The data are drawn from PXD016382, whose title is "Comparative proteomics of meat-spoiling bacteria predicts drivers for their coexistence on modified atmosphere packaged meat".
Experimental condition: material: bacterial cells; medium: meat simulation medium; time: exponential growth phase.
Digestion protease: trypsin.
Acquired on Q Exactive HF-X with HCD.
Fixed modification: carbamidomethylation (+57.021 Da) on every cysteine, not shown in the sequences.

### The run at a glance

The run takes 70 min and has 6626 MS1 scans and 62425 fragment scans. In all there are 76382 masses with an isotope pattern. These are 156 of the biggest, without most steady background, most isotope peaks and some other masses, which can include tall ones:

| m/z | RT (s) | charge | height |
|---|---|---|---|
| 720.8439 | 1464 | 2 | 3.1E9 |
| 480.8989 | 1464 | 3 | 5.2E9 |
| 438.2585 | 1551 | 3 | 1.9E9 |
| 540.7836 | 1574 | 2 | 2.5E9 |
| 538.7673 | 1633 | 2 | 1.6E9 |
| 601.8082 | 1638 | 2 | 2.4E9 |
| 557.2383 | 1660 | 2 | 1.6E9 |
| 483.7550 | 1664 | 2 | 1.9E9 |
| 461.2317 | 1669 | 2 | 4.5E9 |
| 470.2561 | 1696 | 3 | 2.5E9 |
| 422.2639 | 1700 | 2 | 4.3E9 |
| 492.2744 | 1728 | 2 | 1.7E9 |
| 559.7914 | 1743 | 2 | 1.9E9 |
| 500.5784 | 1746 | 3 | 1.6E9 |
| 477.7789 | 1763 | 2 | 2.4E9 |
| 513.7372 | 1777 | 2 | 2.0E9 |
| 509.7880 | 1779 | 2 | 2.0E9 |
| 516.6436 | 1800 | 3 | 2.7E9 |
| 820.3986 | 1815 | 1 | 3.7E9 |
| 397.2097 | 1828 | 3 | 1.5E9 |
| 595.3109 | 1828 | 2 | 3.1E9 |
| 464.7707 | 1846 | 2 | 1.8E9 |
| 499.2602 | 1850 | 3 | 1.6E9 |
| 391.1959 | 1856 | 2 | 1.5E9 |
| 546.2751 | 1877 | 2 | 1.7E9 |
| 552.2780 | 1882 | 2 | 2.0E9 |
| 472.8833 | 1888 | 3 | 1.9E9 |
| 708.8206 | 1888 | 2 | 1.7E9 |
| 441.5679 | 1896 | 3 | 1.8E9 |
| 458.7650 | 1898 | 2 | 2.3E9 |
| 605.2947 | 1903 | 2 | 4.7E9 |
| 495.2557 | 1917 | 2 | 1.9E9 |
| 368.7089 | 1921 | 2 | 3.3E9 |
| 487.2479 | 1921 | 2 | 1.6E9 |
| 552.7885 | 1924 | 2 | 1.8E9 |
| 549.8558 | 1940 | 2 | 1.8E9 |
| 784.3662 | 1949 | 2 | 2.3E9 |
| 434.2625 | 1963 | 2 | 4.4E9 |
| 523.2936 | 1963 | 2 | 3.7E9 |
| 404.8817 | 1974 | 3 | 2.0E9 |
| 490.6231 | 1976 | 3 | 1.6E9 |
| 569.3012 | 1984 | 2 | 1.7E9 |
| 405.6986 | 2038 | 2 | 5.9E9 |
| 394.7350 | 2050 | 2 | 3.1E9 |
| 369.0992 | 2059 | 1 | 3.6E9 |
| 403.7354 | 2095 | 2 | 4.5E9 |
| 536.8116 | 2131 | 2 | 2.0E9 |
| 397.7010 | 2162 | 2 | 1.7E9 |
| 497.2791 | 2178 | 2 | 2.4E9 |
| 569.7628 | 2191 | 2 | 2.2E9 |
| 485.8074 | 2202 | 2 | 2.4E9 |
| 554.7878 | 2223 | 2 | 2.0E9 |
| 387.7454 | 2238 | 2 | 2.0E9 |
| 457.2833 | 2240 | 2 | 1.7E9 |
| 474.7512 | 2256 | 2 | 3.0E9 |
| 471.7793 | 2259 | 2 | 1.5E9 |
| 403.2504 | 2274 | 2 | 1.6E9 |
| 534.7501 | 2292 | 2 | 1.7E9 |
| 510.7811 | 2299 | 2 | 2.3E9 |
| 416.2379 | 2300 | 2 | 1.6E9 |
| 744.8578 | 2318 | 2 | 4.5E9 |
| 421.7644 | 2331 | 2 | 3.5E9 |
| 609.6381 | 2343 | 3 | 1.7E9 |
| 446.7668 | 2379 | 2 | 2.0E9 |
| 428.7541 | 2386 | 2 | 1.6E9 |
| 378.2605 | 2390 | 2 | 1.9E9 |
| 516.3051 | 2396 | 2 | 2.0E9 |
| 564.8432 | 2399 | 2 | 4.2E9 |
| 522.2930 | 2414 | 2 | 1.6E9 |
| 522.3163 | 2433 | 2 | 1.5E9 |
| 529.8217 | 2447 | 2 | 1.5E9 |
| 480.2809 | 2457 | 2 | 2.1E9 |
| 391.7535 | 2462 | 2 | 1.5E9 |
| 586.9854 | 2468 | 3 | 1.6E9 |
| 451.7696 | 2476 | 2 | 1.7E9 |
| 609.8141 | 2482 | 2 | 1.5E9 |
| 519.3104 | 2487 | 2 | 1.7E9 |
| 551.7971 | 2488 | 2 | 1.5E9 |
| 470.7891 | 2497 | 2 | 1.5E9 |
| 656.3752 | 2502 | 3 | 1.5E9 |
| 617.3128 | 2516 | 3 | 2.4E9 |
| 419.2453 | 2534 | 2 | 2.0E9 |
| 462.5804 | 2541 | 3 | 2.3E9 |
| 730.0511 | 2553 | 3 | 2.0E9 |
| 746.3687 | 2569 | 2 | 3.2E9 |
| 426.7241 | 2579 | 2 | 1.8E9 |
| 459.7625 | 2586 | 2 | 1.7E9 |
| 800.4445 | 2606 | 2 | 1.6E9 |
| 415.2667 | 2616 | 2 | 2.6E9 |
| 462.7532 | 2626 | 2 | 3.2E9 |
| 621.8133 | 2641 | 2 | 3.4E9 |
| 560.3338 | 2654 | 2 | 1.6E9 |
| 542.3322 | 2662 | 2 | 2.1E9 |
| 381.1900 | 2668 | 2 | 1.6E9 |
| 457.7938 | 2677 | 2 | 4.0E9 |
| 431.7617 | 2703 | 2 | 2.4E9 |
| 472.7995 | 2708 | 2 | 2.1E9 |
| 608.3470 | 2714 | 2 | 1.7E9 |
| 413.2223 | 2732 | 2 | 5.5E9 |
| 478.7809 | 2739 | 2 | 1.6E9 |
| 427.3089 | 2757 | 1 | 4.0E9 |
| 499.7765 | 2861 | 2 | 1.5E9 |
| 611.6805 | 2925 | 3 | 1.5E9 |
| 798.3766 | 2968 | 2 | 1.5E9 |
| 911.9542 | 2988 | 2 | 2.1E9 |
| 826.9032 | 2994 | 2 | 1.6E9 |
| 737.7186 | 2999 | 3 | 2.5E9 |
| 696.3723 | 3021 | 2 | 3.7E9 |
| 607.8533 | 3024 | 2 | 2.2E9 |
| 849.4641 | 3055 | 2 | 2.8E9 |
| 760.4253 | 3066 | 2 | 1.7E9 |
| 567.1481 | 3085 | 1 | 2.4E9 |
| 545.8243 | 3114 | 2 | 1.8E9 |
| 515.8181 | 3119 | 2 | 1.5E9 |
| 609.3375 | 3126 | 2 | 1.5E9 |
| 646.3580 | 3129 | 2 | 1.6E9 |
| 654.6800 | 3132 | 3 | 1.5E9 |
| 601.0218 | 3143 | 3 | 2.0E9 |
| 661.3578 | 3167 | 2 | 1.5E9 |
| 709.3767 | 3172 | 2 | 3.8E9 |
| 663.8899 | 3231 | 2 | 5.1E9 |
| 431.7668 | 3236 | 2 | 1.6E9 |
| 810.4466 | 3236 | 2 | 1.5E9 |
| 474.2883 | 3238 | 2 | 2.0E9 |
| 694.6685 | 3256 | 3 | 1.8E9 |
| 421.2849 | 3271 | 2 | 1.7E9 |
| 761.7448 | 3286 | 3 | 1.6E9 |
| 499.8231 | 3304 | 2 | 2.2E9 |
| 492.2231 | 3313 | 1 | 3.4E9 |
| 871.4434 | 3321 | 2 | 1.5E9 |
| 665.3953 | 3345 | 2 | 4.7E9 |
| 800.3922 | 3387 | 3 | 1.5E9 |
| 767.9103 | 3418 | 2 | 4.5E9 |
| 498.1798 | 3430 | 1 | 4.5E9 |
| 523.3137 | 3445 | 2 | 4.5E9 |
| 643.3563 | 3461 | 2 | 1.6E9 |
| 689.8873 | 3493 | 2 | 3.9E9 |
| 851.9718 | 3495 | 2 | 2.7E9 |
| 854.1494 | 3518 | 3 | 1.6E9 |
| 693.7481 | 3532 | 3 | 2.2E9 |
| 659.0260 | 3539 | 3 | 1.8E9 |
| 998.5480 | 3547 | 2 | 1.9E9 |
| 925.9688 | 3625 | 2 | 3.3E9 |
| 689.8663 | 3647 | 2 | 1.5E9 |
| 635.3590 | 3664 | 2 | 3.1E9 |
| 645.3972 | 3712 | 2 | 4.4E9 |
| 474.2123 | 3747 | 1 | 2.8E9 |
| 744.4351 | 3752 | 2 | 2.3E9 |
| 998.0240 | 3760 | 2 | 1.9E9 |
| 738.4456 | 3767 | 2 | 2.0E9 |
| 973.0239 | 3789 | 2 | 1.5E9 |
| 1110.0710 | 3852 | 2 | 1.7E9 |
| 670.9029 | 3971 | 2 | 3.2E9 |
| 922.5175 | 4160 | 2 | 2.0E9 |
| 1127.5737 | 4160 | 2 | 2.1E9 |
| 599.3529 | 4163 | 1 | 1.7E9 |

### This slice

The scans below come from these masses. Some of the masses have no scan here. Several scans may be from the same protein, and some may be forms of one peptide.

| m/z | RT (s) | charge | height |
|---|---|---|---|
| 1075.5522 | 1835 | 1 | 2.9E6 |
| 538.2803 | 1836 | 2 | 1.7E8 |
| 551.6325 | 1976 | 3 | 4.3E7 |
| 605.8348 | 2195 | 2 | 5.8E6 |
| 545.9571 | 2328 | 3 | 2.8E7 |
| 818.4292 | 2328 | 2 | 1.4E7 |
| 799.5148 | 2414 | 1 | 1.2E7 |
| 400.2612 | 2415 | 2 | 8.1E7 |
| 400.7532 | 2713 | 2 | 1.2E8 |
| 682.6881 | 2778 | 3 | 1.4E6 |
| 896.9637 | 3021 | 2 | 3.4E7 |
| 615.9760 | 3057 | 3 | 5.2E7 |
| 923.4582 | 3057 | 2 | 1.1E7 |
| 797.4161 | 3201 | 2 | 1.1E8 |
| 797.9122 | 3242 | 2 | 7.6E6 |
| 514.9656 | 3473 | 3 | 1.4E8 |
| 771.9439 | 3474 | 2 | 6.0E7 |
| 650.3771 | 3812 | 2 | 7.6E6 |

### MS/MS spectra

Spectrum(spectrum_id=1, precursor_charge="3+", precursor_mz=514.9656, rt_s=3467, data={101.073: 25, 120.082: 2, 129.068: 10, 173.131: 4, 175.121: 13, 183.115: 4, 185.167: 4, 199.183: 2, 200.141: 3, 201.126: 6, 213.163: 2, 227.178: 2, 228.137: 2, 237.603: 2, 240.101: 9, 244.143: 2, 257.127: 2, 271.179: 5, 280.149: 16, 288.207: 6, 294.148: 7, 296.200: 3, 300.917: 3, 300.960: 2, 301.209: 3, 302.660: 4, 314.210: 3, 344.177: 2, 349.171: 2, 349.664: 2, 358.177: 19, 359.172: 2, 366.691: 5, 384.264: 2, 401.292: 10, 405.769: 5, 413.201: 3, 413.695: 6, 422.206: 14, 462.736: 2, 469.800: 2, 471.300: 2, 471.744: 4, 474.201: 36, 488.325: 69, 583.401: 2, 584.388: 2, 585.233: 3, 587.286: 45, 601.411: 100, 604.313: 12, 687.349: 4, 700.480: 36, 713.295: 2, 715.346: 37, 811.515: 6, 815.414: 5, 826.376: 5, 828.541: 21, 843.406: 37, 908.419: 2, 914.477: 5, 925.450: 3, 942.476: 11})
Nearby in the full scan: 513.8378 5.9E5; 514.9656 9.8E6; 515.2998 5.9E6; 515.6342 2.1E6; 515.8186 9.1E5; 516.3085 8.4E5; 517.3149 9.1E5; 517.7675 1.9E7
Possible sequences:
1. SRDDLQQVISLLR, 99%
Source protein: Nucleotide-binding protein RAK27_17345 (RAK27_17345, A0AAW9KE67)
Fragment assignments:
101.073,imm. Q
173.131,int. IS-28
175.121,y1
183.115,int. IS-18
185.167,int. VI-28
199.183,int. LL-28
200.141,int. QV-28
201.126,int. IS
213.163,int. VI
227.178,int. LL
228.137,int. QV
237.603,b4^2
244.143,b2
257.127,int. QQ
271.179,y2-17
288.207,y2
294.148,b5^2
296.200,int. ISL-18
301.209,y5^2
314.210,int. ISL
349.171,b6-18^2
349.664,b6-17^2
358.177,b6^2
359.172,b3
384.264,y3-17
401.292,y3
405.769,y7-18^2
413.201,b7-18^2
413.695,b7-17^2
422.206,b7^2
462.736,b8-18^2
469.800,y8-18^2
471.300,y4-17
471.744,b8^2
474.201,b4
488.325,y4
583.401,y5-18
584.388,y5-17
587.286,b5
601.411,y5
687.349,a6
700.480,y6
715.346,b6
811.515,y7-17
815.414,a7
826.376,b7-17
828.541,y7
843.406,b7
914.477,a8
925.450,b8-17
942.476,b8

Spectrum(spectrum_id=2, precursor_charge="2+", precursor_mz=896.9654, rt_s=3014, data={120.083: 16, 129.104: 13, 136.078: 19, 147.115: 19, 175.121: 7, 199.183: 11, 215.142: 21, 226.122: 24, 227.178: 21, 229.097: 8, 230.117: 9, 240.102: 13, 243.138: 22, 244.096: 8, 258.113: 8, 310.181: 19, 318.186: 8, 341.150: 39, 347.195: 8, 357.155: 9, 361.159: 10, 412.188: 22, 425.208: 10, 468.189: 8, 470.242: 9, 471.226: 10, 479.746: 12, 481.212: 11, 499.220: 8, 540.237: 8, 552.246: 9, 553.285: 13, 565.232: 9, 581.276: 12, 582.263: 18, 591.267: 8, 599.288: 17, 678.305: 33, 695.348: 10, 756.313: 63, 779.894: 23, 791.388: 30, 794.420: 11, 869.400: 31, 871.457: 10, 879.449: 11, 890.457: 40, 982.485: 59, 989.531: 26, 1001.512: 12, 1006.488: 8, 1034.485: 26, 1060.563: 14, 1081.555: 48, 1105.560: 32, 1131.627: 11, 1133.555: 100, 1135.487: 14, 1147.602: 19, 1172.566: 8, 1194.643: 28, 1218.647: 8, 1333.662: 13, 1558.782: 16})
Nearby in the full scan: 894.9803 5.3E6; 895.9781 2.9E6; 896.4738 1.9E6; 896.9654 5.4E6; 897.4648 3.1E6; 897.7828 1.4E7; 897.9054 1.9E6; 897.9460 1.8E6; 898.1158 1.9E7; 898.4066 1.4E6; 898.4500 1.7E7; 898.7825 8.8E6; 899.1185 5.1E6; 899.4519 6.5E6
Possible sequences:
1. IENNQLVLISEDDYK, 99%
Source protein: Nucleotide-binding protein RAK27_17345 (RAK27_17345, A0AAW9KE67)
Fragment assignments:
129.104,y1-18
136.078,imm. Y
147.115,y1
215.142,a2
243.138,b2
310.181,y2
357.155,int. NNQ
425.208,y3
470.242,int. NNQL
471.226,b4
540.237,y4
581.276,b5-18
582.263,b5-17
599.288,b5
695.348,b6-17
756.313,y6
794.420,b7-17
869.400,y7
982.485,y8
1081.555,y9
1194.643,y10

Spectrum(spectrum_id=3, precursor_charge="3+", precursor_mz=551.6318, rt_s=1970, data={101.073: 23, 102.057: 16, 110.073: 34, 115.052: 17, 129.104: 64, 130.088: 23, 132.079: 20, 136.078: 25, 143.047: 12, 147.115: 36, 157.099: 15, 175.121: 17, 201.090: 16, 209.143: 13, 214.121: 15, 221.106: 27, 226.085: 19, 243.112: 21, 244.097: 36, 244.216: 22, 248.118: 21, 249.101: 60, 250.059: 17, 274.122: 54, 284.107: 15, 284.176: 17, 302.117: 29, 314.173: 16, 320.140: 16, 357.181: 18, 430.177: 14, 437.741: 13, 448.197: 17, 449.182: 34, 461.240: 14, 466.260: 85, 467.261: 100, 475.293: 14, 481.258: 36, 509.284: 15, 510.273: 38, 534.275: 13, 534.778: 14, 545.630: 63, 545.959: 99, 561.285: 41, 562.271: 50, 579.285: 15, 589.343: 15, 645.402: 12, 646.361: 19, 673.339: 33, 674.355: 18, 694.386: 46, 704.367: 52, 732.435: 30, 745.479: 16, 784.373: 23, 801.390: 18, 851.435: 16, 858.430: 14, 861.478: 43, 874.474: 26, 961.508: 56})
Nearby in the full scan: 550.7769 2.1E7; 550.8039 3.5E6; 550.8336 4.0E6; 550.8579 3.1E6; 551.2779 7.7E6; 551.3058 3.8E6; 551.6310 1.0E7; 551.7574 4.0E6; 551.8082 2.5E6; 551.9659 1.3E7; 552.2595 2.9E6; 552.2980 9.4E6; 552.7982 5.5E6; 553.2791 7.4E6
Possible sequences:
1. QHAELISGIDKENAK, 99%
Source protein: Nucleotide-binding protein RAK27_17345 (RAK27_17345, A0AAW9KE67)
Fragment assignments:
101.073,a1
102.057,imm. E
110.073,imm. H
129.104,y1-18
130.088,y1-17
147.115,y1
201.090,int. AE
226.085,int. EN-18
244.097,int. EN
248.118,b2-18
249.101,b2-17
314.173,int. AEL
320.140,b3-17
437.741,y8^2
448.197,b4-18
449.182,b4-17
461.240,y4
466.260,b9-18^2
481.258,y9^2
545.630,prec-18^3
545.959,prec-17^3
561.285,b5-18
562.271,b5-17
589.343,y5
694.386,y13^2
704.367,y6
874.474,y8
961.508,y9
Probable co-eluting peptide: NQESGLTNIK (2+), giving b2 243.112, y4 475.293, y6 645.402, y7 732.435, y8 861.478

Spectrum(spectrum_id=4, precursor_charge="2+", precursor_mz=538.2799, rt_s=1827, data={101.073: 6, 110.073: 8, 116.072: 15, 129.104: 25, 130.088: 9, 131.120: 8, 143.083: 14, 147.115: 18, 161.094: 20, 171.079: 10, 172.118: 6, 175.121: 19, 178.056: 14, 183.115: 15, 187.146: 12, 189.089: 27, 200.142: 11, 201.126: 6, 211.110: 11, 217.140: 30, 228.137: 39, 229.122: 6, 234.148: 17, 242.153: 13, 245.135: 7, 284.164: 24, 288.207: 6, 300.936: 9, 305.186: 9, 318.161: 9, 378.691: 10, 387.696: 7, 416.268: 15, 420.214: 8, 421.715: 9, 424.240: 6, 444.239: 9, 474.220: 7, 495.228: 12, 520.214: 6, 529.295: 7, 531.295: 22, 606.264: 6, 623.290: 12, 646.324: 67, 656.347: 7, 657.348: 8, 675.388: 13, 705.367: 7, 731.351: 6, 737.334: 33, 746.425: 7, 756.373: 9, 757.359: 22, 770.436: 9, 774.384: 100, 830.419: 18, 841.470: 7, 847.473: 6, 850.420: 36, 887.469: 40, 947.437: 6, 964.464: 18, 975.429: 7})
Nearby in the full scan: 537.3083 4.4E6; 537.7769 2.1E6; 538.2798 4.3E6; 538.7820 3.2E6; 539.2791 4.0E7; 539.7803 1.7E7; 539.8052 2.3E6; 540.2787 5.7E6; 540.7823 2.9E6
Possible sequences:
1. STIQDDQIR, 99%
Source protein: Nucleotide-binding protein RAK27_17345 (RAK27_17345, A0AAW9KE67)
Fragment assignments:
101.073,imm. Q
161.094,a2
171.079,b2-18
175.121,y1
189.089,b2
242.153,int. IQ
284.164,b3-18
288.207,y2
378.691,y6-18^2
387.696,y6^2
416.268,y3
444.239,y7^2
531.295,y4
646.324,y5
756.373,y6-18
757.359,y6-17
774.384,y6
887.469,y7
Probable co-eluting peptide: LNLNQCTSK (2+), giving y1 147.115, b2 228.137, y2 234.148, y4 495.228, y5 623.290, y6 737.334, y7 850.420, y8 964.464

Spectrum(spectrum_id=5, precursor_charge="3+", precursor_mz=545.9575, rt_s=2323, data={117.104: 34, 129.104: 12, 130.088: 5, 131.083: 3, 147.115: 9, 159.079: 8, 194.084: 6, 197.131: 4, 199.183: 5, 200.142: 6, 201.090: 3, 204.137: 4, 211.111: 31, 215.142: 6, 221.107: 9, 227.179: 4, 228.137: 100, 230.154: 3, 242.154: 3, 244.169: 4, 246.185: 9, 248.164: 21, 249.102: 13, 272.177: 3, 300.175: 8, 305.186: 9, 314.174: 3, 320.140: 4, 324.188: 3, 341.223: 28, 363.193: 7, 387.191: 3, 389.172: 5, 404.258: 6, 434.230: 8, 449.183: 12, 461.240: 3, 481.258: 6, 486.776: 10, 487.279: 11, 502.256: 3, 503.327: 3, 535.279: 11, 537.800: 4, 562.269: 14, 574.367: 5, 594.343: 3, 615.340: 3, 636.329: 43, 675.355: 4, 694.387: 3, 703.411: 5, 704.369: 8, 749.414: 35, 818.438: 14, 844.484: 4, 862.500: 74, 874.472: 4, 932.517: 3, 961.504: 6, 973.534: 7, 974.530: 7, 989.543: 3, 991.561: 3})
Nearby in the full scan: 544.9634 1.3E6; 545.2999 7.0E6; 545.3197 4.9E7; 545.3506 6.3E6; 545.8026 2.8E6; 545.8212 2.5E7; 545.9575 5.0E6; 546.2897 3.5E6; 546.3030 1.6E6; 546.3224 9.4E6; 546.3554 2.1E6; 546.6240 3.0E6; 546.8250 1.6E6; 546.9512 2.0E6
Against scan 3, the neutral mass is about 17.02 Da lighter. The peaks in common include that scan's y1, y4, y6, y8, y9, y9^2 and y13^2.
Possible sequences:
1. [Gln->pyro-Glu]-QHAELISGIDKENAK, 99%
Source protein: Nucleotide-binding protein RAK27_17345 (RAK27_17345, A0AAW9KE67)
Fragment assignments:
129.104,y1-18
130.088,y1-17
147.115,y1
200.142,y2-18
221.107,a2
249.102,b2
320.140,b3
449.183,b4
461.240,y4
481.258,y9^2
537.800,y10^2
562.269,b5
594.343,y11^2
675.355,b6
694.387,y13^2
704.369,y6
874.472,y8
961.504,y9
Probable co-eluting peptide: TGLDEAVVTGK (2+), giving b2 159.079, y2 204.137, y3 305.186, b4 387.191, y4 404.258, y5 503.327, y6 574.367, y7 703.411, y8 818.438

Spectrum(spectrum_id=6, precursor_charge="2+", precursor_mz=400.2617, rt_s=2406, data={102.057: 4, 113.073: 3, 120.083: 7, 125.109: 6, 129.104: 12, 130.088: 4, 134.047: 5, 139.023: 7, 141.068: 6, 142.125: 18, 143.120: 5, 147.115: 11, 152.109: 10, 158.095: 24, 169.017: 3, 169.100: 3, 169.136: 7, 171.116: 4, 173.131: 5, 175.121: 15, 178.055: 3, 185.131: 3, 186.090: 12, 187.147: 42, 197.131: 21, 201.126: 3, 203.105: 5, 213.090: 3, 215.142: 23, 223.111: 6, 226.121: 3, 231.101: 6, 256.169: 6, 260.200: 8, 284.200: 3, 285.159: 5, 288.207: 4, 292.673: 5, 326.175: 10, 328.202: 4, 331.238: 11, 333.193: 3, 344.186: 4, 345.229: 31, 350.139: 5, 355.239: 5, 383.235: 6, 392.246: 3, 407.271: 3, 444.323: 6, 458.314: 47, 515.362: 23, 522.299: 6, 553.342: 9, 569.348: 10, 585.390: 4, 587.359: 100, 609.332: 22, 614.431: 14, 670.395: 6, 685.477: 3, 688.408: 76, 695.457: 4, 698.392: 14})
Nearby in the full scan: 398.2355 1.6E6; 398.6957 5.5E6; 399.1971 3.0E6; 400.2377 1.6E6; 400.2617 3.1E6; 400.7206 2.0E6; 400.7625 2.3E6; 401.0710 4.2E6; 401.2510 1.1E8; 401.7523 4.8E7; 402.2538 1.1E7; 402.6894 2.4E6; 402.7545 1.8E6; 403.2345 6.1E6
Possible sequences:
1. NAVAIALK, 99%
Source protein: Nucleotide-binding protein RAK27_17345 (RAK27_17345, A0AAW9KE67)
Fragment assignments:
129.104,y1-18
130.088,y1-17
147.115,y1
158.095,a2
186.090,b2
260.200,y2
285.159,b3
331.238,y3
444.323,y4
515.362,y5
614.431,y6

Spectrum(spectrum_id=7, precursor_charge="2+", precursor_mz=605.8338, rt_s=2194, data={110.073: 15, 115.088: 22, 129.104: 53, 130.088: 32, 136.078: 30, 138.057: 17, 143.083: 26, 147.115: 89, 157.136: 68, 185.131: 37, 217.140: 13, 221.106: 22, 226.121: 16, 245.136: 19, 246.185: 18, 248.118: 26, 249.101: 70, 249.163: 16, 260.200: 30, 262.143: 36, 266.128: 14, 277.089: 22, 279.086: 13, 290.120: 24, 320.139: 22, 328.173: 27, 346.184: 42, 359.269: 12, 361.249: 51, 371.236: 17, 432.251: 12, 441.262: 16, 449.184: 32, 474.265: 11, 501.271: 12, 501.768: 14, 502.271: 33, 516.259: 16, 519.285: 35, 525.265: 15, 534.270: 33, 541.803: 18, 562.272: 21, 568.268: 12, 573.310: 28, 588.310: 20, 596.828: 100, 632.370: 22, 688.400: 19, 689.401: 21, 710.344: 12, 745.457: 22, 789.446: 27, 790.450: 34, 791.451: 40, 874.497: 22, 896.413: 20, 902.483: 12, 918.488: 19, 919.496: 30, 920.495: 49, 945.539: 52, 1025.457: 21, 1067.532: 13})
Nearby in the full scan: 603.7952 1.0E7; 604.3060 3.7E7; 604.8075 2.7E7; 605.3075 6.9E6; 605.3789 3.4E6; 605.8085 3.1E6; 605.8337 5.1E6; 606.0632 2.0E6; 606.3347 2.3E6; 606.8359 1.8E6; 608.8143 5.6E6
Relative to scan 3, the neutral mass is about 442.22 Da lighter. Shared peaks include that scan's y1. Shifted by that mass: scan 3's y6 to 262.143 (y2 here), y8 to 432.251 (y4 here), y9 to 519.285 (y5 here).
Possible sequences:
1. QHAELISGIDK, 99%
Source protein: Nucleotide-binding protein RAK27_17345 (RAK27_17345, A0AAW9KE67)
Fragment assignments:
110.073,imm. H
129.104,y1-18
130.088,y1-17
147.115,y1
248.118,b2-18
249.101,b2-17
262.143,y2
266.128,b2
320.139,b3-17
371.236,int. LISG
432.251,y4
449.184,b4-17
501.271,y5-18
519.285,y5
541.803,y10^2
562.272,b5-17
596.828,prec-18^2
632.370,y6
745.457,y7
874.497,y8
945.539,y9
Probable co-eluting peptide: AAM[Oxidation]ETAEELVK (2+), giving b2 143.083, y2 246.185, b3 290.120, y3 359.269, y6 688.400, y7 789.446, y8 918.488

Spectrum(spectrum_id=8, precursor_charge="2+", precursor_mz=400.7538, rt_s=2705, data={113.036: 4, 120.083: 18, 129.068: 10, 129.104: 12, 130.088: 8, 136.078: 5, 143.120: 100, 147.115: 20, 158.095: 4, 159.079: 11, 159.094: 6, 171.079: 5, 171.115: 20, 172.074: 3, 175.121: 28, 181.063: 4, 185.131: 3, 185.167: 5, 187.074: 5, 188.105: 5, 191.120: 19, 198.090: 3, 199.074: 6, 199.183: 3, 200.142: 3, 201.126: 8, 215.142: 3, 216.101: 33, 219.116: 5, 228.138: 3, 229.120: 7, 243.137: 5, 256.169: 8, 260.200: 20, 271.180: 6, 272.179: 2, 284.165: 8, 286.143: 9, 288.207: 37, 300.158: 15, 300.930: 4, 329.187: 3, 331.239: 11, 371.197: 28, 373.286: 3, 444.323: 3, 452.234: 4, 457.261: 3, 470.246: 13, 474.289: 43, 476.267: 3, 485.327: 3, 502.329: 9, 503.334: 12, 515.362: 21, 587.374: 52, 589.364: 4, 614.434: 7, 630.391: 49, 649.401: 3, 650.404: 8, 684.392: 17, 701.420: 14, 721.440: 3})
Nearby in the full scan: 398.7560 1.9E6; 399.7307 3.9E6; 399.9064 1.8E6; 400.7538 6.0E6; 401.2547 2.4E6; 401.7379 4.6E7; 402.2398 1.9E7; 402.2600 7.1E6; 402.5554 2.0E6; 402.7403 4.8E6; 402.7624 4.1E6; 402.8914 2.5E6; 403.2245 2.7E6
Possible sequences:
1. GLDIAAIK, 65%
Fragment assignments:
129.104,y1-18
130.088,y1-17
143.120,a2
147.115,y1
171.115,b2
256.169,int. IAA
260.200,y2
286.143,b3
300.158,int. DIA
331.239,y3
371.197,int. DIAA
515.362,y5
630.391,y6

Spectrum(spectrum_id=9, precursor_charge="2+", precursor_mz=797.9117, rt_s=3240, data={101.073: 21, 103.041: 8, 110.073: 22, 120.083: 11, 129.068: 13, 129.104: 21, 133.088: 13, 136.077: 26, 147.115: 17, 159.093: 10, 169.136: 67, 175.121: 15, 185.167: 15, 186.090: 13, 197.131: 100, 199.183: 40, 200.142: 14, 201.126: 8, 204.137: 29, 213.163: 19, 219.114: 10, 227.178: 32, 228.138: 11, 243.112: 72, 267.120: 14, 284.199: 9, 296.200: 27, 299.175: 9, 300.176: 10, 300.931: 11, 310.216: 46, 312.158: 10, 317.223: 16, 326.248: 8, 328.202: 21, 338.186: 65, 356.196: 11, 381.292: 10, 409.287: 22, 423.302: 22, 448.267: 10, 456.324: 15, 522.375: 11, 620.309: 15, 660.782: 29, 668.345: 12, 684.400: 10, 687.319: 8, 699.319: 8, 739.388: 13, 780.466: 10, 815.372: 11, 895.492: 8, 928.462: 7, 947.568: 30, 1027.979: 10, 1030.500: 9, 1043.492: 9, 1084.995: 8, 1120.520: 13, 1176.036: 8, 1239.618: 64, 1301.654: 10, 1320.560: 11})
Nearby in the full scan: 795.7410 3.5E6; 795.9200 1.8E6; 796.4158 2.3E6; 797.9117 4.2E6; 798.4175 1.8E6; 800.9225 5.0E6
Possible sequences:
1. GANLPVDLQFSN[Deamidated]YR, 98%
Source protein: Nucleotide-binding protein RAK27_17345 (RAK27_17345, A0AAW9KE67)
Fragment assignments:
101.073,a2
120.083,imm. F
129.068,b2
136.077,imm. Y
175.121,y1
243.112,b3
299.175,int. ANL
310.216,int. LPV
312.158,int. PVD
328.202,a4
338.186,y2
356.196,b4
620.309,y10^2
668.345,y11-17^2
687.319,y5
815.372,y6
928.462,y7
1043.492,y8
1239.618,y10

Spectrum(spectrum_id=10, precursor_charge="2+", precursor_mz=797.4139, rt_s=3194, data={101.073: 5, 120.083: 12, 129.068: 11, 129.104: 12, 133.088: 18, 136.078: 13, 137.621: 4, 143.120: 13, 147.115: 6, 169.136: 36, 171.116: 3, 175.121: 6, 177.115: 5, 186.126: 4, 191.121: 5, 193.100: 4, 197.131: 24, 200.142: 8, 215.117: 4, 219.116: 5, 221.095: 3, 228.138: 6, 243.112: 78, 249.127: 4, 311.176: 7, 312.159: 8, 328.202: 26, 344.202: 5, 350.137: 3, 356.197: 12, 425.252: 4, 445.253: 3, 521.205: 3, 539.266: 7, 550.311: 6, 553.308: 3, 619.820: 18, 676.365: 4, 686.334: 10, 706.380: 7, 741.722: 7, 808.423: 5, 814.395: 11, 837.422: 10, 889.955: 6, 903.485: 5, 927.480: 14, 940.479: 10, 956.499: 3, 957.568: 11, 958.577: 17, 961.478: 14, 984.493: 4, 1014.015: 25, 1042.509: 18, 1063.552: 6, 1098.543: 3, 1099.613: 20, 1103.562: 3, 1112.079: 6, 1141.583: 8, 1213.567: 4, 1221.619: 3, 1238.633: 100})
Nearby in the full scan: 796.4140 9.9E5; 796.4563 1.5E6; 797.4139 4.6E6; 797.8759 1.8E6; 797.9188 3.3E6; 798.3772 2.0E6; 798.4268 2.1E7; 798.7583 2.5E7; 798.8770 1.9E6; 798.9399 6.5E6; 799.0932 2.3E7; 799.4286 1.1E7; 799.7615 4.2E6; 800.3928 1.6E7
Compared with scan 9, this peptide measures about 1.00 Da lighter. Recurring here: scan 9's b2, b3, b4 and y1. Moved by the same mass: scan 9's y5 to 686.334, y6 to 814.395, y7 to 927.480, y8 to 1042.509, y10 to 1238.633.
Possible sequences:
1. GANLPVDLQFSNYR, 99%
Source protein: Nucleotide-binding protein RAK27_17345 (RAK27_17345, A0AAW9KE67)
Fragment assignments:
101.073,a2
120.083,imm. F
129.068,b2
136.078,imm. Y
169.136,int. PV-28
175.121,y1
197.131,int. PV
200.142,int. NL-28
215.117,a3
228.138,int. NL
243.112,b3
312.159,int. PVD
328.202,a4
356.197,b4
539.266,y4
553.308,int. PVDLQ
619.820,y10^2
676.365,y11^2
686.334,y5
814.395,y6
927.480,y7
1042.509,y8
1141.583,y9
1238.633,y10

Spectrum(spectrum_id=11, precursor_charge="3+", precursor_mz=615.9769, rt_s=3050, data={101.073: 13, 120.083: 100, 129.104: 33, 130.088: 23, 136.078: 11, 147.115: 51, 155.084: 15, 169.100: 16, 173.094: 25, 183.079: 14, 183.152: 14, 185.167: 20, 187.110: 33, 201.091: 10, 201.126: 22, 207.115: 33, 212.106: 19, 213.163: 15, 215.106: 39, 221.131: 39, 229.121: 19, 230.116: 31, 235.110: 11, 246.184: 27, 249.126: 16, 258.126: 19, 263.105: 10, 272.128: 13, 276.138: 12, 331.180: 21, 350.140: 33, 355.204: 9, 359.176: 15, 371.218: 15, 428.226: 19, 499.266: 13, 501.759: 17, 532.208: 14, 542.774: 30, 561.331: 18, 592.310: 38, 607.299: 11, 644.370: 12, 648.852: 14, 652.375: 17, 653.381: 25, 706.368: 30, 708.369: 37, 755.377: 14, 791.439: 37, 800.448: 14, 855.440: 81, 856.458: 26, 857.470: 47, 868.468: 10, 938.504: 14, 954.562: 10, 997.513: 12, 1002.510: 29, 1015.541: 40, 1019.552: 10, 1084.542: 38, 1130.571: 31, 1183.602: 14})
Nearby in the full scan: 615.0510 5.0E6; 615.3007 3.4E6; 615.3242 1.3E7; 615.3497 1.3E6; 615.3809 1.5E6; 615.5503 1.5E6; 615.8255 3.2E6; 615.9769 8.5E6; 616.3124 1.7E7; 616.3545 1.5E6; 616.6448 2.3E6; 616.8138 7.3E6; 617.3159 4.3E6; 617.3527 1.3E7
Possible sequences:
1. EASFDIVSEINHEEVK, 99%
Source protein: Nucleotide-binding protein RAK27_17345 (RAK27_17345, A0AAW9KE67)
Fragment assignments:
120.083,imm. F
129.104,y1-18
130.088,y1-17
147.115,y1
173.094,a2
183.079,b2-18
201.091,b2
246.184,y2
350.140,int. SFD
532.208,b5-18
542.774,y9^2
592.310,y10^2
648.852,y11^2
706.368,y12^2
755.377,y6
868.468,y7
997.513,y8
1084.542,y9
1183.602,y10
Probable co-eluting peptide: GATFFM[Oxidation]SDLVK (2+), giving b3 230.116, y5 561.331, y6 708.369, y7 855.440, y8 1002.510

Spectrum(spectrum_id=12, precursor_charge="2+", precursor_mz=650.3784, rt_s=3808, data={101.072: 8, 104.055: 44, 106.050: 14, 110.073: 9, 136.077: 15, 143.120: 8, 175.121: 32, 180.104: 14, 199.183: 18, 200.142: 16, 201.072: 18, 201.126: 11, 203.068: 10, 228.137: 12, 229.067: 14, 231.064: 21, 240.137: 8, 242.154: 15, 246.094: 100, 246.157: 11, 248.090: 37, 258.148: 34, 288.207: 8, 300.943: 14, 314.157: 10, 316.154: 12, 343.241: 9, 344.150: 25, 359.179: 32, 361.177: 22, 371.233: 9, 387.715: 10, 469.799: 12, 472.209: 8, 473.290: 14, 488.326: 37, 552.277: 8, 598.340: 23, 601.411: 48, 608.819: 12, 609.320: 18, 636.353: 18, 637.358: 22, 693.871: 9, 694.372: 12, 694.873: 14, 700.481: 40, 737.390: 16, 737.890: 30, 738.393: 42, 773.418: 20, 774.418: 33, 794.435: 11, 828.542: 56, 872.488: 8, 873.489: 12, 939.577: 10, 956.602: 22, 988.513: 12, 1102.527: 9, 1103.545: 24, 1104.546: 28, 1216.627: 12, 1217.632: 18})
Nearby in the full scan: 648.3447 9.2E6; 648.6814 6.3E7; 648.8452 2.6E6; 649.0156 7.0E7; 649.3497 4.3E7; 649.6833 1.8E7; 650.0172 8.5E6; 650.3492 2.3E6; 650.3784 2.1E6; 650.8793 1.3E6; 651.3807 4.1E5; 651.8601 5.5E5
Relative to scan 1, the neutral mass is about 243.13 Da lighter. Shared peaks include scan 1's y1, y2, y4, y5, y6 and y7. Shifted by that mass: that scan's b4 to 231.064 (b2 here), b5 to 344.150 (b3 here), b6 to 472.209 (b4 here).
Possible sequences:
1. DDLQQVISLLR, 99%
Source protein: Nucleotide-binding protein RAK27_17345 (RAK27_17345, A0AAW9KE67)
Fragment assignments:
101.072,imm. Q
175.121,y1
203.068,a2
231.064,b2
288.207,y2
316.154,a3
344.150,b3
469.799,y8-18^2
472.209,b4
488.326,y4
601.411,y5
700.481,y6
828.542,y7
939.577,y8-17
956.602,y8

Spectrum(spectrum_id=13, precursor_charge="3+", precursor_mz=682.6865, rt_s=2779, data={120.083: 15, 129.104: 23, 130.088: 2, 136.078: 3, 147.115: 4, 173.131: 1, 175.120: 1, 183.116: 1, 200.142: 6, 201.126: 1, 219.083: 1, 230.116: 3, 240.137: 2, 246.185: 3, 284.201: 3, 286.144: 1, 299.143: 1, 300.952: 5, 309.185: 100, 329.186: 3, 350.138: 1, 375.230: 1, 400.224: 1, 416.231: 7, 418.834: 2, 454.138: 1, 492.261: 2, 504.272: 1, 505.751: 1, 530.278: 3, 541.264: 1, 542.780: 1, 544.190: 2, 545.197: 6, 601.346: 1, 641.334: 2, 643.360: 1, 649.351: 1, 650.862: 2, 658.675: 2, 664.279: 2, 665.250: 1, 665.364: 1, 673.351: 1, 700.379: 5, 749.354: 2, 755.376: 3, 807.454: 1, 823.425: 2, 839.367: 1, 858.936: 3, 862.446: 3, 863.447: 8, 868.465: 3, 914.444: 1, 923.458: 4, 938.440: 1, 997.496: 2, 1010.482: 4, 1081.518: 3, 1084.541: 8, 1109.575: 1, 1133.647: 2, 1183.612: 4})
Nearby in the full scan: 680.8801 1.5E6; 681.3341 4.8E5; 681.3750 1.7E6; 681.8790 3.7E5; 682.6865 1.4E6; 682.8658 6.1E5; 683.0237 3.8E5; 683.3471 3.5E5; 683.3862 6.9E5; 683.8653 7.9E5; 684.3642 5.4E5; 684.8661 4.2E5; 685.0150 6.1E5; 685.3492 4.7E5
Possible sequences:
1. AKEASFDIVSEINHEEVK selected as M+1, 99%
Source protein: Nucleotide-binding protein RAK27_17345 (RAK27_17345, A0AAW9KE67)
Fragment assignments:
120.083,imm. F
129.104,y1-18
130.088,y1-17
147.115,y1
183.116,b2-17
200.142,b2
246.185,y2
329.186,b3
350.138,int. SFD
375.230,y3
400.224,b4
504.272,y4
542.780,y9^2
641.334,y5
658.675,y17^3
749.354,b7
755.376,y6
823.425,y14^2
858.936,y15^2
862.446,b8
863.447,b8 isotope
868.465,y7
923.458,y16^2
1084.541,y9
1183.612,y10

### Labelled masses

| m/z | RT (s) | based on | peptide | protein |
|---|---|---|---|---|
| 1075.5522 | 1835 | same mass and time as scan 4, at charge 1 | STIQDDQIR | Nucleotide-binding protein RAK27_17345 (A0AAW9KE67) |
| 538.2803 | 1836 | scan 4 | STIQDDQIR | Nucleotide-binding protein RAK27_17345 (A0AAW9KE67) |
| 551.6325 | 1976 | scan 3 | QHAELISGIDKENAK | Nucleotide-binding protein RAK27_17345 (A0AAW9KE67) |
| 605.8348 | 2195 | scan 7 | QHAELISGIDK | Nucleotide-binding protein RAK27_17345 (A0AAW9KE67) |
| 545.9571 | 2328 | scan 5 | [Gln->pyro-Glu]-QHAELISGIDKENAK | Nucleotide-binding protein RAK27_17345 (A0AAW9KE67) |
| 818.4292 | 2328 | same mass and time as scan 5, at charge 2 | [Gln->pyro-Glu]-QHAELISGIDKENAK | Nucleotide-binding protein RAK27_17345 (A0AAW9KE67) |
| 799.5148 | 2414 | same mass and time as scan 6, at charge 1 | NAVAIALK | Nucleotide-binding protein RAK27_17345 (A0AAW9KE67) |
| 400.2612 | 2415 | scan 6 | NAVAIALK | Nucleotide-binding protein RAK27_17345 (A0AAW9KE67) |
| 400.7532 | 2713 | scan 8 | GLDIAAIK (uncertain) | - |
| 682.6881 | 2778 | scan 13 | AKEASFDIVSEINHEEVK selected as M+1 | Nucleotide-binding protein RAK27_17345 (A0AAW9KE67) |
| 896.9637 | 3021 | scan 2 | IENNQLVLISEDDYK | Nucleotide-binding protein RAK27_17345 (A0AAW9KE67) |
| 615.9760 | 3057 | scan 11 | EASFDIVSEINHEEVK | Nucleotide-binding protein RAK27_17345 (A0AAW9KE67) |
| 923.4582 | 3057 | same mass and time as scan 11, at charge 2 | EASFDIVSEINHEEVK | Nucleotide-binding protein RAK27_17345 (A0AAW9KE67) |
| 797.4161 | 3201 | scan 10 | GANLPVDLQFSNYR | Nucleotide-binding protein RAK27_17345 (A0AAW9KE67) |
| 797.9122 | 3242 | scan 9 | GANLPVDLQFSN[Deamidated]YR | Nucleotide-binding protein RAK27_17345 (A0AAW9KE67) |
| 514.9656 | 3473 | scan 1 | SRDDLQQVISLLR | Nucleotide-binding protein RAK27_17345 (A0AAW9KE67) |
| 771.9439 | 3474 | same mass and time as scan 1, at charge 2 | SRDDLQQVISLLR | Nucleotide-binding protein RAK27_17345 (A0AAW9KE67) |
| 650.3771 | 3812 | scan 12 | DDLQQVISLLR | Nucleotide-binding protein RAK27_17345 (A0AAW9KE67) |

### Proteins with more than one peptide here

- Scans 1, 2, 3, 4, 5, 6, 7, 9, 10, 11, 12 and 13: 10 peptides of Nucleotide-binding protein RAK27_17345 (RAK27_17345, A0AAW9KE67). These scans cover residues 2-27, 44-58, 95-109, 124-132 and 137-163 of its 163 residues.